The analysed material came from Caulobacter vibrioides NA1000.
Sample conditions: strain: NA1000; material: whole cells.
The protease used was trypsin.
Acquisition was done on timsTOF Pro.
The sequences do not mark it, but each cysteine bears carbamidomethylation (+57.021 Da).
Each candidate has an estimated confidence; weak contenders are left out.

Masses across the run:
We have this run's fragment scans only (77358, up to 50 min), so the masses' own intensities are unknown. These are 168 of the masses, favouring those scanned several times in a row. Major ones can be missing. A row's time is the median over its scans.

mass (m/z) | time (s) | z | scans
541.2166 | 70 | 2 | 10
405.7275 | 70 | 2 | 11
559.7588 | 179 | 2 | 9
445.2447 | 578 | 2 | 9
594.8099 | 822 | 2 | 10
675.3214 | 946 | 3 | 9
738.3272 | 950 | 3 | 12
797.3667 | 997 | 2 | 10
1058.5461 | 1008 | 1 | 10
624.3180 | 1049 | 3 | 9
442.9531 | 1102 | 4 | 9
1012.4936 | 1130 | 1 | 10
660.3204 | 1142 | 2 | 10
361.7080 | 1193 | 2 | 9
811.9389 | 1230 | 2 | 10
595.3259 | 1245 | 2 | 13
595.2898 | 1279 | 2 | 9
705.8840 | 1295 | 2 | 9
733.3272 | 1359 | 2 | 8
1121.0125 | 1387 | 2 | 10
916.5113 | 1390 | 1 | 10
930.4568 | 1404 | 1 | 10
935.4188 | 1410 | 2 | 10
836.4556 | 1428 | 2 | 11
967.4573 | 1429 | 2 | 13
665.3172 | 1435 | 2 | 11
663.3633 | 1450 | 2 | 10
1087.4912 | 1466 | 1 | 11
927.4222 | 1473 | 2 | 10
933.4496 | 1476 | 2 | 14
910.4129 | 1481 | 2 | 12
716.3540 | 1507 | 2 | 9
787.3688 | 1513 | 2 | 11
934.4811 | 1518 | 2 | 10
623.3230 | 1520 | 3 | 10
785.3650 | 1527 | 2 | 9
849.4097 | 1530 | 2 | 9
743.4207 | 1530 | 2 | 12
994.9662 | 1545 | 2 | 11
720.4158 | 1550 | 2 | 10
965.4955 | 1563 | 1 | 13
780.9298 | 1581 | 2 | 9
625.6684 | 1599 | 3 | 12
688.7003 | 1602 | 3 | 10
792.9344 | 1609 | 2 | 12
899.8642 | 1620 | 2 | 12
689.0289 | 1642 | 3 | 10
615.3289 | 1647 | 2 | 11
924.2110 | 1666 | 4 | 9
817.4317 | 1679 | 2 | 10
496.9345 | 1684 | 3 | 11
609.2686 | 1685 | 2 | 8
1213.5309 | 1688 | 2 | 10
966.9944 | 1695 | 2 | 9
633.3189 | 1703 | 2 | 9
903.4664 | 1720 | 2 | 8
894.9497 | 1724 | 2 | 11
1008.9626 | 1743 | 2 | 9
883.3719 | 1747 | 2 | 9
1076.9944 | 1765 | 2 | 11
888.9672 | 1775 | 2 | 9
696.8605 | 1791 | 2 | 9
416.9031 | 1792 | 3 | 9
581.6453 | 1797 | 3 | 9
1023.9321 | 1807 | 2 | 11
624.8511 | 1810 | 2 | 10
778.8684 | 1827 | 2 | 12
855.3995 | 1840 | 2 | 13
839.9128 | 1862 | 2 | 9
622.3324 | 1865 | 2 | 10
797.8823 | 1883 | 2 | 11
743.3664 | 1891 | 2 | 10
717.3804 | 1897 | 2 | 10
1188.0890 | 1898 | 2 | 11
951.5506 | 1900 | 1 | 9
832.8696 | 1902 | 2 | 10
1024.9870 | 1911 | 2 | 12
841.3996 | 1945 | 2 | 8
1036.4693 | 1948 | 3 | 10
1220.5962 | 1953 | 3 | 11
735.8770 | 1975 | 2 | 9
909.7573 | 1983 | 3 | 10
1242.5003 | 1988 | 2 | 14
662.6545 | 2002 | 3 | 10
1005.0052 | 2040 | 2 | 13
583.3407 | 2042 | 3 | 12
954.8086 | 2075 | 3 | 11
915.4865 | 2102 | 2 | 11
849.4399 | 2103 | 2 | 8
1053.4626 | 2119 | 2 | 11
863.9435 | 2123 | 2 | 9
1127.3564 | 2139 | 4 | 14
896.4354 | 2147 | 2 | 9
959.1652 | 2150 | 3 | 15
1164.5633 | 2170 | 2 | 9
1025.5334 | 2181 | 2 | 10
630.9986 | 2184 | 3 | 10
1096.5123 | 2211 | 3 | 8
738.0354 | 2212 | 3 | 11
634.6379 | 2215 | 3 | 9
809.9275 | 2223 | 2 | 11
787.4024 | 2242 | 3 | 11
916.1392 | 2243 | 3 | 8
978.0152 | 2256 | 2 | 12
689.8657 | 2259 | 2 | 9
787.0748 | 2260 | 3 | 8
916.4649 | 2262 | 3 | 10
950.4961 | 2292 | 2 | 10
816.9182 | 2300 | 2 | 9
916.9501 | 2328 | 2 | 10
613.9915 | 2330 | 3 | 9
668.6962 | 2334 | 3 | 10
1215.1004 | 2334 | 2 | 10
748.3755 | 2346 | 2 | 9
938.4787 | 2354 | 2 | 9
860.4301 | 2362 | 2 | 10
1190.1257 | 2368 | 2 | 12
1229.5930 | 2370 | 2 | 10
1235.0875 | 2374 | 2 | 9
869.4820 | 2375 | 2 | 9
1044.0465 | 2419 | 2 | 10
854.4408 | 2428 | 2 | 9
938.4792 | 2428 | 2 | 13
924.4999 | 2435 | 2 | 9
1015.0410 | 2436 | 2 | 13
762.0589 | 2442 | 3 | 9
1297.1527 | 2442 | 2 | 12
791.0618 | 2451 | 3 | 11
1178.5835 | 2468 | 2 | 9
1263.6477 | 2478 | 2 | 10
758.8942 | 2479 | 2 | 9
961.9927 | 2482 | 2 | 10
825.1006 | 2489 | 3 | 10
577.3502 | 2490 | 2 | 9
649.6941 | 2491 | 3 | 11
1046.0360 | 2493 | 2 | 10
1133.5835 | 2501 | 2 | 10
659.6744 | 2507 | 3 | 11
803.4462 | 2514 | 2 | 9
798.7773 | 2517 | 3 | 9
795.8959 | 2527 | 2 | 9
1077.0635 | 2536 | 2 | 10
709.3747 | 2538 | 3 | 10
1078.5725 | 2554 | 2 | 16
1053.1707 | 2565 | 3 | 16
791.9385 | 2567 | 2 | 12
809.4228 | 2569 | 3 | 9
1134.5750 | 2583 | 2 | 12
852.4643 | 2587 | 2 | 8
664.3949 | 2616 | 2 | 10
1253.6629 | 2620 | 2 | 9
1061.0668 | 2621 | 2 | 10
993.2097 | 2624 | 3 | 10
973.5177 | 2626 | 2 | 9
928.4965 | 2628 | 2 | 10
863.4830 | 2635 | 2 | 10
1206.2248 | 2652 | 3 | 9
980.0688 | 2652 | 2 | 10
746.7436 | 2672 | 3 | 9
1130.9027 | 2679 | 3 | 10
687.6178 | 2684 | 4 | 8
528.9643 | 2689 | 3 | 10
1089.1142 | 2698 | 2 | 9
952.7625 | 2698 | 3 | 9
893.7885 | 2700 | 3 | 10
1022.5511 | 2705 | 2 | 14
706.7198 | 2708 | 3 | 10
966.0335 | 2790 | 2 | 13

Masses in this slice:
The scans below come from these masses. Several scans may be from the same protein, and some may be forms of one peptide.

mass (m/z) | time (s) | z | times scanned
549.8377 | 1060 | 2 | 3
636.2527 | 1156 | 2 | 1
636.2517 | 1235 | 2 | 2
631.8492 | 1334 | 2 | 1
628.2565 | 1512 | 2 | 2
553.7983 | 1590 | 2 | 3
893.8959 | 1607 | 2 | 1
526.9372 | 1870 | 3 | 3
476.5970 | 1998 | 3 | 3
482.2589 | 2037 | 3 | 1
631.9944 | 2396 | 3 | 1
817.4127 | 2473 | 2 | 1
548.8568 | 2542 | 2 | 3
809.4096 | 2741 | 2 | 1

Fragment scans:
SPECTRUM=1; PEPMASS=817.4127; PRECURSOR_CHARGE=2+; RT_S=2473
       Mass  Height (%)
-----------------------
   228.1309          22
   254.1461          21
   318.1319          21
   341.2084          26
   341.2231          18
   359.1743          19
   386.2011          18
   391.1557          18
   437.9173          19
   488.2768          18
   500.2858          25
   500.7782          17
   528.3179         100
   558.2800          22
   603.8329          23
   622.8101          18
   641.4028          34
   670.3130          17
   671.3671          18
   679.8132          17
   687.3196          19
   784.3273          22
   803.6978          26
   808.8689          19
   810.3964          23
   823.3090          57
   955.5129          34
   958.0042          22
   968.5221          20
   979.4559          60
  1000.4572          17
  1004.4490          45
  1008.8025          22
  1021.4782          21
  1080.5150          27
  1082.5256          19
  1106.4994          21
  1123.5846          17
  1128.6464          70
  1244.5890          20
Proposed peptide: MGGMEGIM(+15.99)GLLPGVQK
Confidence: very likely, 90%
Ion assignments:
y(5): 528.3179
y(11): 1128.6464
b(8): 823.3090
y(6): 641.4028
b(11): 1106.4994

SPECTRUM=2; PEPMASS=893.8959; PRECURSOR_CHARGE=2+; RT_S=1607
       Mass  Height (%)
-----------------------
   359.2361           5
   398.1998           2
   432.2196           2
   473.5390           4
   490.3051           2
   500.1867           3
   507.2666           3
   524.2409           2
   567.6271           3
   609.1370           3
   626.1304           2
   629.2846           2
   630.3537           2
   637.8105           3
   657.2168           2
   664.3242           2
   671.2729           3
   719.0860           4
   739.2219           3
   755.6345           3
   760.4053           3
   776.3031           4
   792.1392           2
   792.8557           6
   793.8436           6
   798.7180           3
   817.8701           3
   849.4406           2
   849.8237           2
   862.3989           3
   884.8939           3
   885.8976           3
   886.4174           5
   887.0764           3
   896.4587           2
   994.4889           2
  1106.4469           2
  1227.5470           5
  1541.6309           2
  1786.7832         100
Proposed peptide: TTLDESM(+15.99)M(+15.99)SEAAEIAR
Confidence: very likely, 90%
Ion assignments:
precursor: 1786.7832
y(14)++: 792.8557
y(11): 1227.5470
y(3): 359.2361
b(7)-H2O: 776.3031
precursor-H2O++: 884.8939
b(6)-H2O: 629.2846
b(14): 1541.6309
y(6): 630.3537

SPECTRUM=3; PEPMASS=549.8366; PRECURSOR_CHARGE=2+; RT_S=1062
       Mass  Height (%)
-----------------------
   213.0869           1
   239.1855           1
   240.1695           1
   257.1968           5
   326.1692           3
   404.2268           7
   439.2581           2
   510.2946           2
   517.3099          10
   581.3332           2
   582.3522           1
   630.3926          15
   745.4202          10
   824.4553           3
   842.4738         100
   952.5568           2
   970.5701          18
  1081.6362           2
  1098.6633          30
Proposed peptide: KKPDILAASR
Confidence: near certain, 99%
Ion assignments:
y(8): 842.4738
precursor: 1098.6633
y(9): 970.5701
y(6): 630.3926
y(7): 745.4202
y(5): 517.3099
y(4): 404.2268
b(2): 257.1968
y(8)-H2O: 824.4553
int. PDI: 326.1692
int. PDILAA: 581.3332
y(9)-H2O: 952.5568
int. PDIL: 439.2581
int. PDILA: 510.2946
b(2)-NH3: 240.1695
int. PD: 213.0869
b(2)-H2O: 239.1855

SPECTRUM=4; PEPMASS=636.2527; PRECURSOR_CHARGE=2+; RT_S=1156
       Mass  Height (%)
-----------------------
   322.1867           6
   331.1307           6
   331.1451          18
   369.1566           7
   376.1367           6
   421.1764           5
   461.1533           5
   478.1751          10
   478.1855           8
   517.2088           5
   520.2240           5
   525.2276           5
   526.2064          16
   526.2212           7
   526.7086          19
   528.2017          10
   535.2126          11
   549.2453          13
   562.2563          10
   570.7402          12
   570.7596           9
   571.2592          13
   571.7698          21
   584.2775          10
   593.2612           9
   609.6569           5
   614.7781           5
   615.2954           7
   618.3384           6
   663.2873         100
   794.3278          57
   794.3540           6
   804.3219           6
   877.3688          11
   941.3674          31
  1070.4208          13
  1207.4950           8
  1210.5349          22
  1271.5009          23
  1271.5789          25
Proposed peptide: MAQM(+15.99)MGGGDMAR
Confidence: near certain, 99%
Ion assignments:
y(7): 663.2873
y(8): 794.3278
y(9): 941.3674
precursor: 1271.5009
y(10)-NH3++: 526.7086
b(3): 331.1451
y(10)-H2O++: 526.2064
y(5): 549.2453
y(11)++: 570.7402
y(9)-CH4SO: 877.3688
y(10)++: 535.2126
b(4): 478.1751
b(4)-NH3: 461.1533

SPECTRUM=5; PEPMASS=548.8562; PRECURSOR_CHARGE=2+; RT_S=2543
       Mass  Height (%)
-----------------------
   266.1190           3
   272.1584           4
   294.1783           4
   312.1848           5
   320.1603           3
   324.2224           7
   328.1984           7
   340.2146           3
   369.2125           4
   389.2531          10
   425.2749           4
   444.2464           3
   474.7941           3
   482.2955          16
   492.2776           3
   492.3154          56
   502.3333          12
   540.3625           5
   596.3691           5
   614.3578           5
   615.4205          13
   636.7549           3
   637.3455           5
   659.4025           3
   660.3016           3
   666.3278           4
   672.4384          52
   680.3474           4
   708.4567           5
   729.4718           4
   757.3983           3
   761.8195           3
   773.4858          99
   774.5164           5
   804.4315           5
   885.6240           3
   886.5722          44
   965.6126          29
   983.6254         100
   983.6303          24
Proposed peptide: LPLTGLILTR
Confidence: near certain, 99%
Ion assignments:
y(9): 983.6254
y(7): 773.4858
y(9)++: 492.3154
y(6): 672.4384
y(8): 886.5722
y(9)-H2O: 965.6126
b(5): 482.2955
y(5): 615.4205
y(4): 502.3333
y(3): 389.2531
b(3): 324.2224
b(7): 708.4567
int. LTG: 272.1584
b(4): 425.2749
int. PLTG: 369.2125

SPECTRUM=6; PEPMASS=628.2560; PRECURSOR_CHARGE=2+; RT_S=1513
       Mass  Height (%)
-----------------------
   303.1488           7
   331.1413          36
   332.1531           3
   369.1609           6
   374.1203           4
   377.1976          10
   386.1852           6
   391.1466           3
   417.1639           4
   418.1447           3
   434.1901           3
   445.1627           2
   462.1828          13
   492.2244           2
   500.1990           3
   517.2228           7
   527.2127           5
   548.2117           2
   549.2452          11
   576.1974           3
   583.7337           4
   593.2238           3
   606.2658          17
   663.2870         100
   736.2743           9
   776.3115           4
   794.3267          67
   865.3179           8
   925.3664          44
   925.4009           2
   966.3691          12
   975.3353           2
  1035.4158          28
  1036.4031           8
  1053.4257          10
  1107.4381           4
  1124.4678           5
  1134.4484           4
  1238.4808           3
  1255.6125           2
Compared with scan 4, this peptide measures about 15.99 Da lighter. Recurring here: that scan's b(3), y(5), y(7) and y(8). Moved by the same mass, divided by the ion's charge: that scan's b(4) to 462.1828, y(9) to 925.3664, y(10)++ to 527.2127.
Proposed peptide: MAQMMGGGDMAR
Confidence: near certain, 99%
Ion assignments:
y(7): 663.2870
y(8): 794.3267
y(9): 925.3664
b(3): 331.1413
y(10)-H2O: 1035.4158
y(6): 606.2658
b(4): 462.1828
y(5): 549.2452
y(10): 1053.4257
y(3): 377.1976
y(10)-NH3: 1036.4031
a(3): 303.1488
y(11): 1124.4678
y(10)++: 527.2127
y(8)-H2O: 776.3115
y(11)-NH3: 1107.4381
b(5): 593.2238
b(5)-NH3: 576.1974
int. QMM: 391.1466
a(4): 434.1901
y(4): 492.2244

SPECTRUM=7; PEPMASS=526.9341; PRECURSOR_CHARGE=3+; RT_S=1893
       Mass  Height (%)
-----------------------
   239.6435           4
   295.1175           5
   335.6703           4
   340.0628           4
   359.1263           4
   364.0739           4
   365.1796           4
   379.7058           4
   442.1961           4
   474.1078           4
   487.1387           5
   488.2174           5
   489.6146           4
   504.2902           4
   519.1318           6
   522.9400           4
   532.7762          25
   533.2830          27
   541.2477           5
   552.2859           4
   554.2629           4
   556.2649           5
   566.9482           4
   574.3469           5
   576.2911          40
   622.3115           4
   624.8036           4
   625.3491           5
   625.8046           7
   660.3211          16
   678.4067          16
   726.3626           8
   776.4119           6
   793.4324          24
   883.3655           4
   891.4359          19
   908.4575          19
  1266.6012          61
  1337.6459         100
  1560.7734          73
Proposed peptide: QIADSGVDDSIFRR
Confidence: near certain, 99%
Ion assignments:
y(12): 1337.6459
y(11): 1266.6012
y(10)++: 576.2911
y(9)++ iso1: 533.2830
y(9)++: 532.7762
y(6): 793.4324
y(7)-NH3: 891.4359
y(7): 908.4575
y(12)-H2O++: 660.3211
y(5): 678.4067
y(6)-NH3: 776.4119
y(4)-NH3: 574.3469
b(9)-H2O: 883.3655
int. SIFR: 504.2902
b(6)-H2O: 554.2629
y(3)++: 239.6435
y(11)-H2O++: 624.8036

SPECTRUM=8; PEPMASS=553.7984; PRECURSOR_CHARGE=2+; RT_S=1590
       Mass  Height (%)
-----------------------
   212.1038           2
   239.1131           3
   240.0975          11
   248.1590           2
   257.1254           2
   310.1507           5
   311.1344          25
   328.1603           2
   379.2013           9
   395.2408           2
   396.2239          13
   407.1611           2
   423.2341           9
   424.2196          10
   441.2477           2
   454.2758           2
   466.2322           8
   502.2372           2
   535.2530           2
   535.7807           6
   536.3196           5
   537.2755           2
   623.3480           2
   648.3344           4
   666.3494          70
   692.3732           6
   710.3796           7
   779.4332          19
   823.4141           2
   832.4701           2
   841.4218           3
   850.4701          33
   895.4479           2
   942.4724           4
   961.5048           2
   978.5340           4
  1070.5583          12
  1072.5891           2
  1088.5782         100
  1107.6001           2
Proposed peptide: QQAIISSMTK
Confidence: near certain, 99%
Ion assignments:
y(6): 666.3494
y(8): 850.4701
b(3)-NH3: 311.1344
y(7): 779.4332
b(2)-NH3: 240.0975
b(4)-NH3: 424.2196
y(3): 379.2013
b(4)-H2O: 423.2341
y(4): 466.2322
b(7)-H2O: 710.3796
b(5)-H2O: 536.3196
b(3)-H2O: 310.1507
b(9)-H2O: 942.4724
y(6)-H2O: 648.3344
y(9): 978.5340
b(2)-H2O: 239.1131
b(8)-H2O: 841.4218
b(6)-H2O: 623.3480
y(9)-NH3: 961.5048
y(2): 248.1590
y(8)-H2O: 832.4701
b(2): 257.1254
y(5)-H2O: 535.2530
b(3): 328.1603
int. SSMT: 407.1611
b(4): 441.2477

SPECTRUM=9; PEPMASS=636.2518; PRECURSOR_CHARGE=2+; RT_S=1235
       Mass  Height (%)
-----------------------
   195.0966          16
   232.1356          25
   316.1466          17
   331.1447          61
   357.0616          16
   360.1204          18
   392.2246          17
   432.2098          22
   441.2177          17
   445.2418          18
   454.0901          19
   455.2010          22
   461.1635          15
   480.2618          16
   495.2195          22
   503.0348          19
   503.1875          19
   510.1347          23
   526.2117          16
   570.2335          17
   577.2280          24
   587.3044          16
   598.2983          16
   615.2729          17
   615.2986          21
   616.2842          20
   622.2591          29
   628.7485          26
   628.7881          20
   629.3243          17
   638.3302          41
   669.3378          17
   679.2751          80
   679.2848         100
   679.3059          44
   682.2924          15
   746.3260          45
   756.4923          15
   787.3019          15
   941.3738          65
Relative to scan 6, this peptide measures about 15.99 Da heavier. The peaks in common include that scan's b(3). Shifted by that mass: that scan's y(6) to 622.2591, y(7) to 679.2848, y(9) to 941.3738.
Proposed peptide: MAQMMGGGDM(+15.99)AR
Confidence: very likely, 90%
Ion assignments:
y(7): 679.2848
y(9): 941.3738
b(3): 331.1447
y(8)-CH4SO: 746.3260
y(6): 622.2591
y(10)-H2O++: 526.2117

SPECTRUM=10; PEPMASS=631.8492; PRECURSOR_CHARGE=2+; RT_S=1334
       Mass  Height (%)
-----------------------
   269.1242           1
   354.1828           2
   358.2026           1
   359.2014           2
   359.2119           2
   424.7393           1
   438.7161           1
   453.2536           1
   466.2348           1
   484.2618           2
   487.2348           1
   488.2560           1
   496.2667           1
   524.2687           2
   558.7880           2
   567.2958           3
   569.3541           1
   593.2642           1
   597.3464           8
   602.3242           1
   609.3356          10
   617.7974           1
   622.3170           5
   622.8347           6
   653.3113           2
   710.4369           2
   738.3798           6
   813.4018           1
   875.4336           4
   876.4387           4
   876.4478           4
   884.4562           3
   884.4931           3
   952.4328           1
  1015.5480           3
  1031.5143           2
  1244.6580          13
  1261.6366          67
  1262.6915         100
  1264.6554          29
Compared with scan 8, the neutral mass is about 156.10 Da heavier. Recurring here: scan 8's y(4). Moved by the same mass: that scan's b(3) to 484.2618 (b(4) here), b(4) to 597.3464 (b(5) here).
Proposed peptide: RQQAIISSMTK
Confidence: very likely, 90%
Ion assignments:
precursor: 1262.6915
b(5): 597.3464
precursor-H2O++: 622.8347
b(9): 1015.5480
b(8): 884.4931
b(4): 484.2618
b(6): 710.4369
b(10)++: 558.7880
a(5): 569.3541
y(4): 466.2348

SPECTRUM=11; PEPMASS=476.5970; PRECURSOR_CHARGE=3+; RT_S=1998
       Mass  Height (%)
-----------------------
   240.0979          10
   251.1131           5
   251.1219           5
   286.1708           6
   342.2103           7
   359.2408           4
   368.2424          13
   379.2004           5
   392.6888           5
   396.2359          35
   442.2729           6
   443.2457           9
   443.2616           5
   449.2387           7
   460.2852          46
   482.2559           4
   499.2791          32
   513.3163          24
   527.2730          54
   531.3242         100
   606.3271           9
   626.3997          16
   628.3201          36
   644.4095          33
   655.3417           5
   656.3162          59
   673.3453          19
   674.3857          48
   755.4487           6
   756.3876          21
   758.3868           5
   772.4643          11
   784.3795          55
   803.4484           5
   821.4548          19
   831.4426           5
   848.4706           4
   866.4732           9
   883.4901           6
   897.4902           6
Proposed peptide: RPAAMEQLATLAR
Confidence: near certain, 99%
Ion assignments:
y(5): 531.3242
b(6): 656.3162
b(7): 784.3795
b(5): 527.2730
y(4): 460.2852
a(6): 628.3201
b(4): 396.2359
y(6): 644.4095
a(5): 499.2791
y(5)-H2O: 513.3163
y(6)-H2O: 626.3997
a(4): 368.2424
y(7): 772.4643
y(3)-NH3: 342.2103
b(8)++: 449.2387
y(4)-H2O: 442.2729
y(7)-NH3: 755.4487
y(8)-H2O: 883.4901
b(7)++: 392.6888
y(4)-NH3: 443.2616
y(3): 359.2408

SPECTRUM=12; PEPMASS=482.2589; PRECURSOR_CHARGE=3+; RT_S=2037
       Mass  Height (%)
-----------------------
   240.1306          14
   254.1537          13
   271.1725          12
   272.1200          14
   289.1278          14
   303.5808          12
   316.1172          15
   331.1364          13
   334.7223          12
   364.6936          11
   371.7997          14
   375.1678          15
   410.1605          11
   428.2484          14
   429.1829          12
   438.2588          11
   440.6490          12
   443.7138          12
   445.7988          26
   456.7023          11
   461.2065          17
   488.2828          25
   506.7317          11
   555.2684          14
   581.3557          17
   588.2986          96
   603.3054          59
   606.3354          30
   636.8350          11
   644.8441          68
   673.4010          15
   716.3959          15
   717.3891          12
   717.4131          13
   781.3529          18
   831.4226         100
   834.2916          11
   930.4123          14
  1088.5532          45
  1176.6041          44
Proposed peptide: GVLSEKDIDEALR
Confidence: near certain, 99%
Ion assignments:
y(7): 831.4226
y(10)++: 588.2986
y(11)++: 644.8441
y(5): 603.3054
y(9): 1088.5532
y(4): 488.2828
y(6): 716.3959
y(2)-NH3: 271.1725

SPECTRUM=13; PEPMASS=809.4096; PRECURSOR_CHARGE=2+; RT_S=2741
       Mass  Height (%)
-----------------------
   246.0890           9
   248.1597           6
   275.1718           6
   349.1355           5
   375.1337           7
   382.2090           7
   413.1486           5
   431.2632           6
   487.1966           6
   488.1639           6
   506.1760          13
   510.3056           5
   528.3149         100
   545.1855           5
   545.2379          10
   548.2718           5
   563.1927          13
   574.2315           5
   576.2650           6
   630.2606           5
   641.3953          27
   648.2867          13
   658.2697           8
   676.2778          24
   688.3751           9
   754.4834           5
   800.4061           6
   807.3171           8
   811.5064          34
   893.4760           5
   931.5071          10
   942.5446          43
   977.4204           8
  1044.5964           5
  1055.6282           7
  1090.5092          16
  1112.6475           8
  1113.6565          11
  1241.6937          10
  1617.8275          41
Against scan 1, this peptide measures about 16.01 Da lighter. Recurring here: scan 1's y(5) and y(6). Shifted by that mass: scan 1's b(8) to 807.3171, b(11) to 1090.5092, y(11) to 1112.6475.
Proposed peptide: MGGMEGIMGLLPGVQK
Confidence: near certain, 99%
Ion assignments:
y(5): 528.3149
y(9): 942.5446
y(8): 811.5064
y(6): 641.3953
b(7): 676.2778
b(11): 1090.5092
b(5): 506.1760
a(7): 648.2867
b(6): 563.1927
y(11) iso1: 1113.6565
y(12): 1241.6937
b(3): 246.0890
y(11): 1112.6475
b(10): 977.4204
b(7)-H2O: 658.2697
b(8): 807.3171
y(10): 1055.6282
int. PGVQ: 382.2090
int. GGME: 375.1337
b(5)-H2O: 488.1639
y(4): 431.2632
y(2): 275.1718
precursor-H2O++: 800.4061
b(6)-H2O: 545.1855
y(7): 754.4834

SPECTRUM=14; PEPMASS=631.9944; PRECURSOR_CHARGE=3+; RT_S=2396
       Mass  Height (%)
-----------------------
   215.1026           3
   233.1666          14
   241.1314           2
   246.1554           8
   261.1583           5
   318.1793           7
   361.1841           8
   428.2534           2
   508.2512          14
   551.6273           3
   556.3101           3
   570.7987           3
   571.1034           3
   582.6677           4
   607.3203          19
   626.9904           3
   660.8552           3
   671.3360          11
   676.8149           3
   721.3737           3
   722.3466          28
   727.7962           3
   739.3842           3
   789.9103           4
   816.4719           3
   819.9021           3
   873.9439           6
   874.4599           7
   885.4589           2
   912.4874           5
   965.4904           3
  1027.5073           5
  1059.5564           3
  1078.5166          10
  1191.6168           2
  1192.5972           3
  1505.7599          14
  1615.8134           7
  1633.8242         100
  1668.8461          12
Proposed peptide: FLGAGEKIDQLDVFDAR
Confidence: near certain, 99%
Ion assignments:
y(15): 1633.8242
y(6): 722.3466
y(5): 607.3203
y(13): 1505.7599
a(2): 233.1666
y(4): 508.2512
y(9): 1078.5166
y(2): 246.1554
y(3): 361.1841
y(15)-H2O: 1615.8134
b(3): 318.1793
y(16)++: 873.9439
b(2): 261.1583
int. DV: 215.1026
b(10): 1059.5564
b(8): 816.4719
y(10): 1191.6168
int. GEKI: 428.2534

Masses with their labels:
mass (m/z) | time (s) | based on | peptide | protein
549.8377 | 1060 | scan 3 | KKPDILAASR | srp
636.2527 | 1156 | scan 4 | MAQM(+15.99)MGGGDMAR | srp
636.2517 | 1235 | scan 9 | MAQMMGGGDM(+15.99)AR | srp
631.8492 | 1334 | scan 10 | RQQAIISSMTK | srp
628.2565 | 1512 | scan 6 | MAQMMGGGDMAR | srp
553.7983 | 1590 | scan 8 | QQAIISSMTK | srp
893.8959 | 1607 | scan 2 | TTLDESM(+15.99)M(+15.99)SEAAEIAR | srp
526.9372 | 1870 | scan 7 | QIADSGVDDSIFRR | srp
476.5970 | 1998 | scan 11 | RPAAMEQLATLAR | srp
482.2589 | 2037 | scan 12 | GVLSEKDIDEALR | srp
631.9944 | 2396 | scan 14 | FLGAGEKIDQLDVFDAR | srp
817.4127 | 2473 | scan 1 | MGGMEGIM(+15.99)GLLPGVQK | srp
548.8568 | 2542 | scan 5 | LPLTGLILTR | srp
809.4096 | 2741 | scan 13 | MGGMEGIMGLLPGVQK | srp

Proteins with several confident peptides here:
- Scans 1, 2, 3, 4, 5, 6, 7, 8, 9, 10, 11, 12, 13 and 14: 11 peptides of Signal recognition particle protein (srp, A0A0H3CCF4). These scans cover residues 20-32, 142-154, 196-211, 241-250, 273-289, 344-359, 363-386, 390-399 and 442-453 of its 508 residues.